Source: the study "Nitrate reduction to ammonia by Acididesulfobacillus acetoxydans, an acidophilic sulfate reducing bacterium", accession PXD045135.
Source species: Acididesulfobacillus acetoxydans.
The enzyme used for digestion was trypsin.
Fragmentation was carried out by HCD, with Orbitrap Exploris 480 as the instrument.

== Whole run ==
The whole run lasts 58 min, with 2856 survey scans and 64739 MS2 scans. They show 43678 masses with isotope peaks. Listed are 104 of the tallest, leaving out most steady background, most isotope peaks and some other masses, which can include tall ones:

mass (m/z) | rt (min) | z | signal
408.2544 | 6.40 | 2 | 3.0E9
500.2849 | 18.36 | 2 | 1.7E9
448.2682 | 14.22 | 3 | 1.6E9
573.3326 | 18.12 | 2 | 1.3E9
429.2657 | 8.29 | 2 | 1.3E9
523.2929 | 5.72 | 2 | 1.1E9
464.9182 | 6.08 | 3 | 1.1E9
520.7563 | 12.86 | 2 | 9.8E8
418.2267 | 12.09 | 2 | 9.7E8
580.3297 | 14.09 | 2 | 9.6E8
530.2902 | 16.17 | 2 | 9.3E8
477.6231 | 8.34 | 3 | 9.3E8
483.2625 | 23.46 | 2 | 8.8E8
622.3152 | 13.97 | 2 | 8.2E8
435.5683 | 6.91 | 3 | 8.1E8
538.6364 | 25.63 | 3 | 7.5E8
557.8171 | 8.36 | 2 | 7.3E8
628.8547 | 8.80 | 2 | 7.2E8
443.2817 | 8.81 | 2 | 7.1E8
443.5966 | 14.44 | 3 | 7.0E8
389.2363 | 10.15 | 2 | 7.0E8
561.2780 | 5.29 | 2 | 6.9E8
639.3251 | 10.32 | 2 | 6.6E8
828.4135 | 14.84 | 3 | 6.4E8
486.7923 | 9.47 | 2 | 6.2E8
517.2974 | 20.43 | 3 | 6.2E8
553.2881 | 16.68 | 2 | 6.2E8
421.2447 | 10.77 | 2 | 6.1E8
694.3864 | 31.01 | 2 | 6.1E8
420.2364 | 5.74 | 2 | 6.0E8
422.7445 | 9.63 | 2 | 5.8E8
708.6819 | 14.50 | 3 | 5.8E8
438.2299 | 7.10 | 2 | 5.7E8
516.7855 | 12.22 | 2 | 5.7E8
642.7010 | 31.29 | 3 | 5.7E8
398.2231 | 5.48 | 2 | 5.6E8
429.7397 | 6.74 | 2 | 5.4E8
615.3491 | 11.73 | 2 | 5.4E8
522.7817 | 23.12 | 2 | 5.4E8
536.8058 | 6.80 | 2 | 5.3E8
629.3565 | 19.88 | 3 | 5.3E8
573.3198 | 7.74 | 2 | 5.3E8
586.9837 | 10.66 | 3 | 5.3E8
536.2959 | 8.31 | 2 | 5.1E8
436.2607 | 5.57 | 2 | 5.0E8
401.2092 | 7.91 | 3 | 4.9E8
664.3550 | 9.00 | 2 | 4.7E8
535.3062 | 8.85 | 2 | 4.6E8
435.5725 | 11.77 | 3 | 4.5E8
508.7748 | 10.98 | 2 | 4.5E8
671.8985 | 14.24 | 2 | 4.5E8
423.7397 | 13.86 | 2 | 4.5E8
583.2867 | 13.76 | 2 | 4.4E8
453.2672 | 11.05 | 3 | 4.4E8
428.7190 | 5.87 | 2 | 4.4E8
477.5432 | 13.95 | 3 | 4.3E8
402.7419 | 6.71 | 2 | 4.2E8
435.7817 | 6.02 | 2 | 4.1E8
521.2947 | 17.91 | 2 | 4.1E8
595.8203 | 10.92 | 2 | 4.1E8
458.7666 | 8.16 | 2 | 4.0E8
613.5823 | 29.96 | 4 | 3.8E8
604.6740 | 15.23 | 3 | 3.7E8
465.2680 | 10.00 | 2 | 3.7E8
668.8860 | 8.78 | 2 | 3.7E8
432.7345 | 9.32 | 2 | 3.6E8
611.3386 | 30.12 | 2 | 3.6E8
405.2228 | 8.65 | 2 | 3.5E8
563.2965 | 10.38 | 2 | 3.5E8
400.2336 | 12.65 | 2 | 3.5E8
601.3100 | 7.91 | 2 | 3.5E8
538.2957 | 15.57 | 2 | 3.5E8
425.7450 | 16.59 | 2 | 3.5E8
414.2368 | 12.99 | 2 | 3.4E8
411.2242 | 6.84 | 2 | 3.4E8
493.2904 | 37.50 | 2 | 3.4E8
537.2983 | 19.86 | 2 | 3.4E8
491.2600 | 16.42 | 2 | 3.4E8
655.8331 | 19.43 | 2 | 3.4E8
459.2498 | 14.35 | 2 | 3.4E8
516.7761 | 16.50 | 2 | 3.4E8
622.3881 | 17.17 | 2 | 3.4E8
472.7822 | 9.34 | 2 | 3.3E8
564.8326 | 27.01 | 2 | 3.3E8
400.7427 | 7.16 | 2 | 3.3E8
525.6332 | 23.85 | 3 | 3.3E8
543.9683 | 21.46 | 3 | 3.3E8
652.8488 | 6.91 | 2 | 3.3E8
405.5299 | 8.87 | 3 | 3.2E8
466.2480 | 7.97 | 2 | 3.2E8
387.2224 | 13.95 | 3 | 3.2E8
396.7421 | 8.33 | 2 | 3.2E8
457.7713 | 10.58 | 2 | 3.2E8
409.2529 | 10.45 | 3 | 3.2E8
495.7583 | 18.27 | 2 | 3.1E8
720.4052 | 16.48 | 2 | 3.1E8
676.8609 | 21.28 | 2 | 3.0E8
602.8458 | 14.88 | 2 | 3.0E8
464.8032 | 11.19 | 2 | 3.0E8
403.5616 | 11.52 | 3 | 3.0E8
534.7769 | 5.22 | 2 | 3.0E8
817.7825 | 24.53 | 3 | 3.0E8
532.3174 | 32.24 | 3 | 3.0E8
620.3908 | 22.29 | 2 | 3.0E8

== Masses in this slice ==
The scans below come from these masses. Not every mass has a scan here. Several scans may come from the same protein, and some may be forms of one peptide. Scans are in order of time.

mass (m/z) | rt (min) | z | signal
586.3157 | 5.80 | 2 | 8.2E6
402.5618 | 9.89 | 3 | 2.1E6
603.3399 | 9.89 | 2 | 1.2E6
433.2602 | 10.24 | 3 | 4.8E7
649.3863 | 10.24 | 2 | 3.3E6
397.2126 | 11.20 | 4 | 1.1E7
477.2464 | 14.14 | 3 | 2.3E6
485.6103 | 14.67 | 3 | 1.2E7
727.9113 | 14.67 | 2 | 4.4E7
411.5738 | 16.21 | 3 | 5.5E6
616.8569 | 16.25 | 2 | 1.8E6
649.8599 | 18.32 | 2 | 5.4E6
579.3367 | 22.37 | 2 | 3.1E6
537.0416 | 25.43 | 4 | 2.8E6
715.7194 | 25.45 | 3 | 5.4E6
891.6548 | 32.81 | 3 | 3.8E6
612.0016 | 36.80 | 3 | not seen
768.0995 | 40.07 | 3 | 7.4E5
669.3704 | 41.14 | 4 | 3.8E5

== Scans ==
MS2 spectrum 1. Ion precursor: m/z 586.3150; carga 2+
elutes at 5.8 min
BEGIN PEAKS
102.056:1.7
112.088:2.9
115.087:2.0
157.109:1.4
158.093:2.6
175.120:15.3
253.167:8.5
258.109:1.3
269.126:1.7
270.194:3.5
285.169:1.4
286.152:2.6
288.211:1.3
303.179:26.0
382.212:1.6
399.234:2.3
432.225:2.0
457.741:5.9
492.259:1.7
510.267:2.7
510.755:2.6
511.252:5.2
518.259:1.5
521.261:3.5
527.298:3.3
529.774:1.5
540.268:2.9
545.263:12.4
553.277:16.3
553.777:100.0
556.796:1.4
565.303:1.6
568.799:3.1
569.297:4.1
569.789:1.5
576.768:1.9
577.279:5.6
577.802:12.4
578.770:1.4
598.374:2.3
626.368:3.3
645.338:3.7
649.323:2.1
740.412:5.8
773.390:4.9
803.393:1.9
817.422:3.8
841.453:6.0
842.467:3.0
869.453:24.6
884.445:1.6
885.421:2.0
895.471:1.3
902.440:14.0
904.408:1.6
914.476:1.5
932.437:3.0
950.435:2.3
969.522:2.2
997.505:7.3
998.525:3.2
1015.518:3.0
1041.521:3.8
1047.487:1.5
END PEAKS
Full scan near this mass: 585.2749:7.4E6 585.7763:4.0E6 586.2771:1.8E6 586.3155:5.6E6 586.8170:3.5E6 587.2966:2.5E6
Peak assignments: y1 (175.120), y2 (303.179), y3 (432.225), y5 (645.338), y6 (773.390), y7 (902.440), y8^2 (529.774), b2 (270.194), b3 (399.234), b4 (527.298), b5 (626.368), b6 (740.412), b7 (869.453), b8 (997.505), y1-H2O (157.109), y1-NH3 (158.093), y2-H2O (285.169), y2-NH3 (286.152), y7-NH3 (885.421), y8-NH3 (1041.521), y8-NH3^2 (521.261), b2-NH3 (253.167), b3-NH3 (382.212), b4-NH3 (510.267), a5 (598.374), a7 (841.453), a8 (969.522), precursor-NH3^2 (577.802), int EQ (258.109), imm. E (102.056), imm. R-NH3 (112.088)
Match: LREQVNEQR (confident, 99%)
From: ATP-dependent Clp protease ATP-binding subunit signature (DEACI_0692, A0A8S0VVS2)

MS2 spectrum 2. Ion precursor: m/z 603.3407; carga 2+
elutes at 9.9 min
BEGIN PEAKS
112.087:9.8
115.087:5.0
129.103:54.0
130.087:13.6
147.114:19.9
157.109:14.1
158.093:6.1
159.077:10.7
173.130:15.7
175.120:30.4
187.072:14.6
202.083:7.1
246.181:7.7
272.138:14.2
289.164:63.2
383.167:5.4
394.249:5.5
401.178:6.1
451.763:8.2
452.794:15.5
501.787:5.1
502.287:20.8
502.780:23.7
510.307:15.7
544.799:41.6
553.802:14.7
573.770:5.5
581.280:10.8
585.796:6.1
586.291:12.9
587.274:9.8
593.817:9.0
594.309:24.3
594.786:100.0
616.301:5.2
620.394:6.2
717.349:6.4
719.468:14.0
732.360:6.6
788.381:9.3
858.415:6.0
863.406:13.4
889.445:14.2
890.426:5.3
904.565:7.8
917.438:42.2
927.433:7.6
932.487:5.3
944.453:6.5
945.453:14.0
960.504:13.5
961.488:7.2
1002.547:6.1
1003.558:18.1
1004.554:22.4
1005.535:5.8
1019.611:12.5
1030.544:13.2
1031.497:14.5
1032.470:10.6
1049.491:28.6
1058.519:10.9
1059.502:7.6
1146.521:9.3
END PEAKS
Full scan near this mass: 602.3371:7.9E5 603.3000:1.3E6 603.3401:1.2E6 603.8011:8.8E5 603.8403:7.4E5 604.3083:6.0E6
Peak assignments: y2 (246.181), y5 (620.394), y6 (719.468), y8 (904.565), y8^2 (452.794), y9 (1019.611), y9^2 (510.307), b2 (187.072), b6 (586.291), b8 (889.445), b9 (960.504), b10^2 (544.799), y9-NH3^2 (501.787), a2 (159.077), imm. R-NH3 (112.087)
Match: GEDGKVRFAKV (confident, 99%)
From: ATP-dependent Clp protease ATP-binding subunit signature (DEACI_0692, A0A8S0VVS2)

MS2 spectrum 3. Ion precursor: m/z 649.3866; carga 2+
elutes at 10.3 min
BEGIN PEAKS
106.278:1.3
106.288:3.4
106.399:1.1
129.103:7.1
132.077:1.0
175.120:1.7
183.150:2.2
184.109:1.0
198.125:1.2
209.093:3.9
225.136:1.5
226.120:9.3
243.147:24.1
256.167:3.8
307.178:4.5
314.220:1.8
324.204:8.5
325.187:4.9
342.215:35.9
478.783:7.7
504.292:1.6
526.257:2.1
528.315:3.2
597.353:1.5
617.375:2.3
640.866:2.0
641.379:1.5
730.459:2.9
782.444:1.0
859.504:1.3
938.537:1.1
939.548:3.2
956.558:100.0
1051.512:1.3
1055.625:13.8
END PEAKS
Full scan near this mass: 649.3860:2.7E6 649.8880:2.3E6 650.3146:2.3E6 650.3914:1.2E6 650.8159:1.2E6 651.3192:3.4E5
Peak assignments: y1 (175.120), y4 (504.292), y5 (617.375), y6 (730.459), y7 (859.504), y8 (956.558), y8^2 (478.783), y9 (1055.625), y9^2 (528.315), b2 (243.147), b3 (342.215), y8-H2O (938.537), b2-H2O (225.136), b2-NH3 (226.120), b3-H2O (324.204), b3-NH3 (325.187), a3 (314.220), precursor-NH3^2 (640.866)
Match: NKVPEILSNKR (confident, 99%)
From: ATP-dependent Clp protease ATP-binding subunit signature (DEACI_0692, A0A8S0VVS2)

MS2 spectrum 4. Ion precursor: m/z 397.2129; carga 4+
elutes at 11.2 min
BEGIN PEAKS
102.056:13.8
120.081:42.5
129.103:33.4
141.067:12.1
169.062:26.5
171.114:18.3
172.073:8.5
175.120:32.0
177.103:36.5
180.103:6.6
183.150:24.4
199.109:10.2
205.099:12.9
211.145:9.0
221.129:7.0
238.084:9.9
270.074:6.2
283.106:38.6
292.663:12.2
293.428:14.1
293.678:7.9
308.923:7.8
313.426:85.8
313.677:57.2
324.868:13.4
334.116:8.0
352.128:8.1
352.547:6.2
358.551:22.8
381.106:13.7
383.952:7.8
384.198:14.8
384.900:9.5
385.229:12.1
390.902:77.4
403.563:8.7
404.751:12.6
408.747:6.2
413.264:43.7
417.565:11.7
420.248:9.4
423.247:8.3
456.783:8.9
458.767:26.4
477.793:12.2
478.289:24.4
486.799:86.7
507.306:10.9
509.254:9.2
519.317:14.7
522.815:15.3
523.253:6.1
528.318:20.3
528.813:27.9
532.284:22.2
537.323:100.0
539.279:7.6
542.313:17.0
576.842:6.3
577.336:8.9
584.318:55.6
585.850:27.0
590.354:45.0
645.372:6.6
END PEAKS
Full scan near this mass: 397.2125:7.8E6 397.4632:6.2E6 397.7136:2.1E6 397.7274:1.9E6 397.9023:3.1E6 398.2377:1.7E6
Peak assignments: y1 (175.120), y7^2 (413.264), y8^2 (486.799), y8^3 (324.868), y9^2 (537.323), y9^3 (358.551), y10^2 (585.850), y10^3 (390.902), y7-NH3^2 (404.751), y8-NH3^2 (478.289), y9-H2O^2 (528.318), y9-NH3^2 (528.813), y10-H2O^2 (576.842), y10-NH3^2 (577.336), b2-H2O (169.062), b3-H2O (283.106), a1 (102.056), int PT-CO (171.114), int GN (172.073), int FG-CO (177.103), int PL-CO (183.150), int PT (199.109), int FG (205.099), int PL (211.145), imm. F (120.081)
Match: EGNDPTFGARPLRR (fairly confident, 90%)
From: ATP-dependent Clp protease ATP-binding subunit signature (DEACI_0692, A0A8S0VVS2)

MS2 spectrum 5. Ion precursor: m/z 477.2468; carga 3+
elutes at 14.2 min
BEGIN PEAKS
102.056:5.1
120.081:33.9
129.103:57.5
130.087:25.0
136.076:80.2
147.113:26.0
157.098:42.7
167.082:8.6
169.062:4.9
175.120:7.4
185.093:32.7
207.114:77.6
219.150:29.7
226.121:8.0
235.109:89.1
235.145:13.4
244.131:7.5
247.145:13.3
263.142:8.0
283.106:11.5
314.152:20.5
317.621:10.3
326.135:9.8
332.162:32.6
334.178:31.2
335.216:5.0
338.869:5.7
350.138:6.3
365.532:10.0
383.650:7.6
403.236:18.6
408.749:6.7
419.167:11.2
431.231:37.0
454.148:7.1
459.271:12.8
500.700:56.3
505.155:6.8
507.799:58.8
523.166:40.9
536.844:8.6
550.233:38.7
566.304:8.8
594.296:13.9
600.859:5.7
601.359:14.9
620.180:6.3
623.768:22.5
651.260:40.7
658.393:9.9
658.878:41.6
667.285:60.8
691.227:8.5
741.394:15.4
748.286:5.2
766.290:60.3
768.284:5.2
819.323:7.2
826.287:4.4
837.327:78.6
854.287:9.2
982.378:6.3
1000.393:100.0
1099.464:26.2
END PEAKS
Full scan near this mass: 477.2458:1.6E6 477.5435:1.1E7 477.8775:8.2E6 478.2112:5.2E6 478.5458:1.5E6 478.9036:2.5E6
Relative to scan 4, the neutral mass is about 156.10 Da lighter. The peaks in common include that scan's y1. Moved by the same mass, divided by the ion's charge: scan 4's y7^2 to 335.216 (y6^2 here), y8^2 to 408.749 (y7^2 here), y9^2 to 459.271 (y8^2 here), y10^2 to 507.799 (y9^2 here).
Peak assignments: y1 (175.120), y6^2 (335.216), y7^2 (408.749), y8^2 (459.271), y9^2 (507.799), b2-H2O (169.062), b3-H2O (283.106), a1 (102.056), imm. F (120.081)
Match: EGNDPTFGARPLR (fairly confident, 90%)
From: ATP-dependent Clp protease ATP-binding subunit signature (DEACI_0692, A0A8S0VVS2)

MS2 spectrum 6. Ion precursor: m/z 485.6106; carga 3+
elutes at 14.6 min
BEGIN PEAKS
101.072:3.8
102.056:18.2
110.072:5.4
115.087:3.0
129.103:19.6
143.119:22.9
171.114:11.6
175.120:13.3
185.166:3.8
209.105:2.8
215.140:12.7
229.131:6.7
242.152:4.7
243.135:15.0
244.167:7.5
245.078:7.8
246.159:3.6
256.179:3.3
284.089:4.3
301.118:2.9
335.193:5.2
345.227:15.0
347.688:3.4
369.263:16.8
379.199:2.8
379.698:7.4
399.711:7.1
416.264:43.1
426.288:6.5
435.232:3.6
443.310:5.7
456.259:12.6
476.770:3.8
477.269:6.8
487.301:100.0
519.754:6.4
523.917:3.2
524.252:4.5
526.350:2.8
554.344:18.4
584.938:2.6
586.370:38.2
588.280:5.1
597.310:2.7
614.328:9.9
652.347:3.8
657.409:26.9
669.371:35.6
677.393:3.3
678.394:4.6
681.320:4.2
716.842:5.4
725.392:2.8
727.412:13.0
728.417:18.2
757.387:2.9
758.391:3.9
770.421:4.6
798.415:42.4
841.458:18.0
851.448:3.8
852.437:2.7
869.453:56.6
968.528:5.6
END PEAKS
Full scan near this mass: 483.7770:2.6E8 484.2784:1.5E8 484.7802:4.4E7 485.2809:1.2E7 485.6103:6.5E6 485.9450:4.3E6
Peak assignments: y1 (175.120), y2 (246.159), y3 (345.227), y4 (416.264), y5 (487.301), y6 (586.370), y7 (657.409), b2 (256.179), b3 (369.263), b4 (426.288), b5 (554.344), b6 (669.371), b6^2 (335.193), b7 (798.415), b7^2 (399.711), b8 (869.453), b8^2 (435.232), b9 (968.528), y2-NH3 (229.131), b6-NH3 (652.347), b8-H2O (851.448), a5 (526.350), a7 (770.421), a8 (841.458), int IG-CO (143.119), int IG (171.114), int AVA (242.152), int DE (245.078), int GQD (301.118), imm. Q (101.072), imm. E (102.056)
Match: RVIGQDEAVAAVAR (confident, 99%)
From: ATP-dependent Clp protease ATP-binding subunit signature (DEACI_0692, A0A8S0VVS2)

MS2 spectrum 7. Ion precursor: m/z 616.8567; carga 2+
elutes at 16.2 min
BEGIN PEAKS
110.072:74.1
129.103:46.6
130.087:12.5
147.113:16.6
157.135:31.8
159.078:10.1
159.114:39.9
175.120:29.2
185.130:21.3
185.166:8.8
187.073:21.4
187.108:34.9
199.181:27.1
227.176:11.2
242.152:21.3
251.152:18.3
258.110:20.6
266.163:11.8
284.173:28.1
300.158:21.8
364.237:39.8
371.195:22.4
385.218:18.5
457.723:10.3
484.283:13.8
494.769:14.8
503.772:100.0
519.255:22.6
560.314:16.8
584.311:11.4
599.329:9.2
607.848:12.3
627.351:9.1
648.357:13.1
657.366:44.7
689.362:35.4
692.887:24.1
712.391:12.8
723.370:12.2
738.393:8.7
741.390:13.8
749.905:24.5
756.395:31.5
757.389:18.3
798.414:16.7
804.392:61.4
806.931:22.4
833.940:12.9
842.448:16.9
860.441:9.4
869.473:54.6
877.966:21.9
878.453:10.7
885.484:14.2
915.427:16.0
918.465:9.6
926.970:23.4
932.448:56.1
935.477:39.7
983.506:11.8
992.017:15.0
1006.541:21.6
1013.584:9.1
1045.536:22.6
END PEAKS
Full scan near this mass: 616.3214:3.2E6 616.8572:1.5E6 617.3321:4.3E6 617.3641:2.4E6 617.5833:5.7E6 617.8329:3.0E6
Peak assignments: y1 (147.113), y2 (284.173), y5 (627.351), y6 (756.395), y7 (869.473), y8 (1006.541), y8^2 (503.772), y9^2 (560.314), b2 (227.176), b3 (364.237), y1-H2O (129.103), y1-NH3 (130.087), y2-H2O (266.163), y6-H2O (738.393), y8-H2O^2 (494.769), a2 (199.181), precursor-H2O^2 (607.848), imm. H (110.072)
Match: LLHLEETLHK (confident, 99%)
From: ATP-dependent Clp protease ATP-binding subunit signature (DEACI_0692, A0A8S0VVS2)
Likely interfering peptide: LAGELLDAANNAGGSVKKKEDTHK [z=4] - b2 (185.130), b3 (242.152), b4 (371.195), y3 (385.218), b5 (484.283), b7 (712.391), y6 (757.389), y7 (885.484), y8 (1013.584)

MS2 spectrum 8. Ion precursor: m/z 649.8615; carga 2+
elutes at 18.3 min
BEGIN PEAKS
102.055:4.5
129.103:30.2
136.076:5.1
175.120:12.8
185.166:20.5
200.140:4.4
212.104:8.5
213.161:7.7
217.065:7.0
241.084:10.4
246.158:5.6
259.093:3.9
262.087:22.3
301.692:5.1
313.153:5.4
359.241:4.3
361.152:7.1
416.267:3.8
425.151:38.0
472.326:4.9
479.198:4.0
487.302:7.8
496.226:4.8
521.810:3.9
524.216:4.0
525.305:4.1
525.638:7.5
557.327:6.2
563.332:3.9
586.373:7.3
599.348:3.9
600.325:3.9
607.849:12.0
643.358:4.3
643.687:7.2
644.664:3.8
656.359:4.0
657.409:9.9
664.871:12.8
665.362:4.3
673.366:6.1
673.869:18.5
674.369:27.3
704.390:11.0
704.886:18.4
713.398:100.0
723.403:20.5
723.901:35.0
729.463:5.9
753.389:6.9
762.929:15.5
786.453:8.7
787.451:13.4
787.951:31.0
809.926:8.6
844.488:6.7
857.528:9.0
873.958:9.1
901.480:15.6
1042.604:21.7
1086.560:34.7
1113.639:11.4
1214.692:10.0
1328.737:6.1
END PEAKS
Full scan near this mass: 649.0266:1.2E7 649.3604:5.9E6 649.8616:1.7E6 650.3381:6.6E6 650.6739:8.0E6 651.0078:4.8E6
Compared with scan 6, this peptide measures about 156.10 Da lighter. Recurring here: that scan's y1, y2, y4, y5, y6 and y7. Moved by the same mass: that scan's b3 to 213.161 (b2 here).
Peak assignments: y1 (175.120), y2 (246.158), y4 (416.267), y5 (487.302), y6 (586.373), y7 (657.409), y8 (786.453), y9 (901.480), y11 (1086.560), y12^2 (600.325), b2 (213.161), a2 (185.166), imm. E (102.055)
Match: VIGQDEAVAAVAR (confident, 99%)
From: ATP-dependent Clp protease ATP-binding subunit signature (DEACI_0692, A0A8S0VVS2)

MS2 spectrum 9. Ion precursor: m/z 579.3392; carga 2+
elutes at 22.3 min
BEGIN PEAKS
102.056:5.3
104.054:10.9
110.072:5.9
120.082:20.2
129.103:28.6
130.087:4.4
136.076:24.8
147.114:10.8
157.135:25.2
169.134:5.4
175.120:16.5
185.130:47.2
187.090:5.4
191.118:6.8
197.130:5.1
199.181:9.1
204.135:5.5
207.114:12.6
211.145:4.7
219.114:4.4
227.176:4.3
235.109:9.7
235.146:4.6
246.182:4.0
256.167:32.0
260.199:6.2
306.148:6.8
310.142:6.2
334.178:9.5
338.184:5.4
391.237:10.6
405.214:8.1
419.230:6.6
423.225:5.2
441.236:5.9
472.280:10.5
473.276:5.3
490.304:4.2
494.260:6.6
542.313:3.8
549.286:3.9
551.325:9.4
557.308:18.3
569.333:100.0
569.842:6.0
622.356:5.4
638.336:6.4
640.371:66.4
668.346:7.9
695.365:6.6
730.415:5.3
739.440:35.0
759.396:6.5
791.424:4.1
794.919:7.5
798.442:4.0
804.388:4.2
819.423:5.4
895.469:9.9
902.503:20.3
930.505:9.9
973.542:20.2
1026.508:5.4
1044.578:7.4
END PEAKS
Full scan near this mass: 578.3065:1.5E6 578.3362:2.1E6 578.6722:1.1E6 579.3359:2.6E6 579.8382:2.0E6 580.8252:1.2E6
Peak assignments: y1 (147.114), y2 (260.199), y4 (472.280), y5 (569.333), y6 (640.371), y7 (739.440), y8 (902.503), y9 (973.542), y10 (1044.578), b2 (185.130), b3 (256.167), b4 (419.230), y1-H2O (129.103), y1-NH3 (130.087), y5-H2O (551.325), y6-H2O (622.356), a2 (157.135), a4 (391.237), int AY-CO (207.114), int AY (235.109), int AAY (306.148), int PPD (310.142), int AYV (334.178), int AAYV (405.214), int PPDL (423.225), imm. Y (136.076)
Match: LAAYVAPPDLK (confident, 99%)
From: ATP-dependent Clp protease ATP-binding subunit signature (DEACI_0692, A0A8S0VVS2)

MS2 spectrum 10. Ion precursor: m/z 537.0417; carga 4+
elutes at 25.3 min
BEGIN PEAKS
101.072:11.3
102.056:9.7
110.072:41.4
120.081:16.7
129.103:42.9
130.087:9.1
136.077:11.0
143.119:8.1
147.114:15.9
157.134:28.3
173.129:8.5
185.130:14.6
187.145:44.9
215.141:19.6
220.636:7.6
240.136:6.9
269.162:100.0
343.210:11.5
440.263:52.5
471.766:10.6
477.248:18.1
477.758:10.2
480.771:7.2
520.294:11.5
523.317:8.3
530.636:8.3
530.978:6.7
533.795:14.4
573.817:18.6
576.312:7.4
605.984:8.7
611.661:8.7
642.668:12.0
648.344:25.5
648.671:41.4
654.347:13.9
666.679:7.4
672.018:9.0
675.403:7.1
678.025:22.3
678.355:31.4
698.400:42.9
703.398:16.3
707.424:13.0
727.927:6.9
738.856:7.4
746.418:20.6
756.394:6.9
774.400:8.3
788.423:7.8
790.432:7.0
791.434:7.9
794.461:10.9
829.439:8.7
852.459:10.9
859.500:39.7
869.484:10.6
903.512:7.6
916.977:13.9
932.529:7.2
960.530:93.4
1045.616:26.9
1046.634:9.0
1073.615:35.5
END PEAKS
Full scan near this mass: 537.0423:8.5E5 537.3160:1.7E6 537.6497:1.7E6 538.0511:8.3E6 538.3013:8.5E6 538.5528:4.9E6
Against scan 7, this peptide measures about 912.44 Da heavier. Recurring here: scan 7's y1, y6 and y7.
Peak assignments: y1 (147.114), y6 (756.394), y7 (869.484), y14^2 (852.459), y15^2 (916.977), y15^3 (611.661), y16^3 (654.347), y17^3 (678.025), b2 (185.130), y1-H2O (129.103), y1-NH3 (130.087), a2 (157.134), imm. Q (101.072), imm. E (102.056), imm. H (110.072), y17^3+i (678.355)
Match: LAQEEGERLLHLEETLHK (fairly confident, 90%)
From: ATP-dependent Clp protease ATP-binding subunit signature (DEACI_0692, A0A8S0VVS2)
Likely interfering peptide: TLGRFQLSGIPPAPR [z=3] - b2 (215.141), y3 (343.210), y4 (440.263), b6 (703.398), y7 (707.424), y8 (794.461), b8 (903.512), b9 (960.530), b10 (1073.615)

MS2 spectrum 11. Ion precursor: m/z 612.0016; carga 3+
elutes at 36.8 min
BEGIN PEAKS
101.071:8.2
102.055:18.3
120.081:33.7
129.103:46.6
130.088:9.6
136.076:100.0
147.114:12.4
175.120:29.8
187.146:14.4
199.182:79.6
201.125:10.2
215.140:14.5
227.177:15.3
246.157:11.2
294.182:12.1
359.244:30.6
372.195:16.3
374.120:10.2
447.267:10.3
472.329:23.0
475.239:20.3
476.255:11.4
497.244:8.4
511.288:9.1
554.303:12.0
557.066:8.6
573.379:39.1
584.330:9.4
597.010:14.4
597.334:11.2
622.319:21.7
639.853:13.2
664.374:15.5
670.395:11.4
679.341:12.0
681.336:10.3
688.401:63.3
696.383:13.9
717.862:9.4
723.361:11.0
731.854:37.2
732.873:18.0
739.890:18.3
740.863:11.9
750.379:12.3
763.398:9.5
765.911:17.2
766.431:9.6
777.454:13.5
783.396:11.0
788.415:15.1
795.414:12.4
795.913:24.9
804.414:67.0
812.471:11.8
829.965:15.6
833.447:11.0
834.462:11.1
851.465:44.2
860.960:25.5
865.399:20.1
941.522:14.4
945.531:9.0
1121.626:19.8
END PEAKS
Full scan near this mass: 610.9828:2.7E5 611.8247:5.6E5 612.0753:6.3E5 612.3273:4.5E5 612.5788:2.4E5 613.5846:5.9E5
Peak assignments: y1 (147.114), y2 (294.182), y6 (664.374), y7 (777.454), y10 (1121.626), y13^2 (739.890), y14^2 (804.414), y15^2 (860.960), b2 (227.177), y1-H2O (129.103), y1-NH3 (130.088), y14-H2O^2 (795.414), y14-NH3^2 (795.913), a2 (199.182), int EDE (374.120), imm. E (102.055), imm. F (120.081)
Match: LIEDELSEKILEGAFK (confident, 99%)
From: ATP-dependent Clp protease ATP-binding subunit signature (DEACI_0692, A0A8S0VVS2)
Likely interfering peptide: RGNFFGADKISGETLYDTILAR [z=4] - y1 (175.120), y2 (246.157), y3 (359.244), y4 (472.329), y5 (573.379), y6 (688.401), y7 (851.465), b8 (865.399)

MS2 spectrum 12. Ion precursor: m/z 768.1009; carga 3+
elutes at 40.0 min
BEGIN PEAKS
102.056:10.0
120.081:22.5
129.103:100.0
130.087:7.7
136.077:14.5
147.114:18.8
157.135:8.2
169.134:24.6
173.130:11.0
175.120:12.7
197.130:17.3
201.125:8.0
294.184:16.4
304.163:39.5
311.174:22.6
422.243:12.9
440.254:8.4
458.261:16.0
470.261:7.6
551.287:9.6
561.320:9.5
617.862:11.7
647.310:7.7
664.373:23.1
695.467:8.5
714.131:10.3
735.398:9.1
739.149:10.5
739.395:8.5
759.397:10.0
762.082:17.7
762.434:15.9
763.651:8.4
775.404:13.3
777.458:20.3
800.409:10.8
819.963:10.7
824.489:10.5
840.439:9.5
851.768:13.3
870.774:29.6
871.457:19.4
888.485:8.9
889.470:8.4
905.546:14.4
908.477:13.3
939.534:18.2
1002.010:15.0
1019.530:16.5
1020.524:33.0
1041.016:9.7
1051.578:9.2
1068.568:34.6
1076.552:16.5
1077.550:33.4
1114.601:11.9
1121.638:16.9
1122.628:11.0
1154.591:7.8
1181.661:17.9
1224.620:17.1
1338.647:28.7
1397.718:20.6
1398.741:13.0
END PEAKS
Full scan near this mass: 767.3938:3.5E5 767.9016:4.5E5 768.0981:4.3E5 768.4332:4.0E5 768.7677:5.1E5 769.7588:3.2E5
Against scan 11, this peptide measures about 468.30 Da heavier. Shared peaks include scan 11's y1, y2, y6, y7 and y10. Shifted by that mass: that scan's b2 to 695.467 (b6 here).
Peak assignments: y1 (147.114), y2 (294.184), y4 (422.243), y5 (551.287), y6 (664.373), y7 (777.458), y8 (905.546), y10 (1121.638), y10^2 (561.320), y11^2 (617.862), b6 (695.467), b8 (939.534), b9 (1068.568), b10 (1181.661), b14^2 (819.963), y1-H2O (129.103), y1-NH3 (130.087), a2 (157.135), precursor-NH3^3 (762.434), imm. E (102.056), imm. F (120.081)
Match: AIQRLIEDELSEKILEGAFK (confident, 99%)
From: ATP-dependent Clp protease ATP-binding subunit signature (DEACI_0692, A0A8S0VVS2)

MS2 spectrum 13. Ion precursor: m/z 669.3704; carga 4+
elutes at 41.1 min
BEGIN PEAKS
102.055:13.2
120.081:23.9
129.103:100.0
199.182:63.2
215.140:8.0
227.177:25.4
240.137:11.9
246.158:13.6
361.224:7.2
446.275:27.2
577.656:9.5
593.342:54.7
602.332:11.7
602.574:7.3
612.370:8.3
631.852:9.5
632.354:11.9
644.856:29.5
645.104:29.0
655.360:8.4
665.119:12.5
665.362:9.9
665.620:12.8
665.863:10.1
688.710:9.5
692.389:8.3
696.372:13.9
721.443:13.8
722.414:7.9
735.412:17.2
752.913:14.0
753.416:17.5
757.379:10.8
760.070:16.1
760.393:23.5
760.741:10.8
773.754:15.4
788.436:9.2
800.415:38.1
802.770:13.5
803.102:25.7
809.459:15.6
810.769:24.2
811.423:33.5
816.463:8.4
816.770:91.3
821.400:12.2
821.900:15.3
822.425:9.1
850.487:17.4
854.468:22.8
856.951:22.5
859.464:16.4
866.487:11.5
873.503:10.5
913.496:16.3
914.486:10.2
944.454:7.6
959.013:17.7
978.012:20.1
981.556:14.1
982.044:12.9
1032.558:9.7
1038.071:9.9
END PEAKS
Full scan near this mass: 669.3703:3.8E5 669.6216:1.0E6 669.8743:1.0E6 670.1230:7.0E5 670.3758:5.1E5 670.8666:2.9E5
Peak assignments: y2 (246.158), y7 (788.436), y8 (859.464), y12^2 (631.852), y13^2 (696.372), y14^2 (752.913), y15^2 (809.459), y16^2 (873.503), y18^2 (981.556), y19^2 (1038.071), y19^3 (692.389), y20^3 (735.412), y21^3 (773.754), y22^3 (816.770), y23^3 (854.468), b2 (227.177), b7 (800.415), a2 (199.182), precursor-NH3^4 (665.119), imm. E (102.055), imm. F (120.081), y12^2+i (632.354), y14^2+i (753.416)
Match: LIEDELSEKILEGAFKAGDKIEAR (confident, 99%)
From: ATP-dependent Clp protease ATP-binding subunit signature (DEACI_0692, A0A8S0VVS2)
Likely interfering peptide: VGLKDVFGESGRPQELLEKFGLTR [z=4] - y4 (446.275), y5 (593.342), y6 (721.443), b8 (816.463), y7 (850.487)

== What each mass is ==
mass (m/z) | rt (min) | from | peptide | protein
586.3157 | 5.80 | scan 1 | LREQVNEQR | ATP-dependent Clp protease ATP-binding subunit signature (A0A8S0VVS2)
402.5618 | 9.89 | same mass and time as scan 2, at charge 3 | GEDGKVRFAKV | ATP-dependent Clp protease ATP-binding subunit signature (A0A8S0VVS2)
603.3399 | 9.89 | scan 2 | GEDGKVRFAKV | ATP-dependent Clp protease ATP-binding subunit signature (A0A8S0VVS2)
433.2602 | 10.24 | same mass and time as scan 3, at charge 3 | NKVPEILSNKR | ATP-dependent Clp protease ATP-binding subunit signature (A0A8S0VVS2)
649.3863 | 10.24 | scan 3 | NKVPEILSNKR | ATP-dependent Clp protease ATP-binding subunit signature (A0A8S0VVS2)
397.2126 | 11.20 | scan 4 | EGNDPTFGARPLRR | ATP-dependent Clp protease ATP-binding subunit signature (A0A8S0VVS2)
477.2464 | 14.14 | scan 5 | EGNDPTFGARPLR | ATP-dependent Clp protease ATP-binding subunit signature (A0A8S0VVS2)
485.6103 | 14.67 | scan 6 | RVIGQDEAVAAVAR | ATP-dependent Clp protease ATP-binding subunit signature (A0A8S0VVS2)
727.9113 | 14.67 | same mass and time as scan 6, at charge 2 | RVIGQDEAVAAVAR | ATP-dependent Clp protease ATP-binding subunit signature (A0A8S0VVS2)
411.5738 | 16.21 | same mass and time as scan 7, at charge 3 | LLHLEETLHK | ATP-dependent Clp protease ATP-binding subunit signature (A0A8S0VVS2)
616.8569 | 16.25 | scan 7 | LLHLEETLHK | ATP-dependent Clp protease ATP-binding subunit signature (A0A8S0VVS2)
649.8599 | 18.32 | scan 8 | VIGQDEAVAAVAR | ATP-dependent Clp protease ATP-binding subunit signature (A0A8S0VVS2)
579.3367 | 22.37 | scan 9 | LAAYVAPPDLK | ATP-dependent Clp protease ATP-binding subunit signature (A0A8S0VVS2)
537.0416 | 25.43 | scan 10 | LAQEEGERLLHLEETLHK | ATP-dependent Clp protease ATP-binding subunit signature (A0A8S0VVS2)
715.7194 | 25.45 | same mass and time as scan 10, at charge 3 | LAQEEGERLLHLEETLHK | ATP-dependent Clp protease ATP-binding subunit signature (A0A8S0VVS2)
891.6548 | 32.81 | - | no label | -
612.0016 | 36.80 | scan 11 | LIEDELSEKILEGAFK | ATP-dependent Clp protease ATP-binding subunit signature (A0A8S0VVS2)
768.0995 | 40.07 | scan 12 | AIQRLIEDELSEKILEGAFK | ATP-dependent Clp protease ATP-binding subunit signature (A0A8S0VVS2)
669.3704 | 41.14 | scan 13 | LIEDELSEKILEGAFKAGDKIEAR | ATP-dependent Clp protease ATP-binding subunit signature (A0A8S0VVS2)

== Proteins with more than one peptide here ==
- Scans 1, 2, 3, 4, 5, 6, 7, 8, 9, 10, 11, 12 and 13: 13 peptides of ATP-dependent Clp protease ATP-binding subunit signature (DEACI_0692, A0A8S0VVS2). These scans cover residues 237-247, 413-423, 458-466, 500-531 and 763-815 of its 815 residues.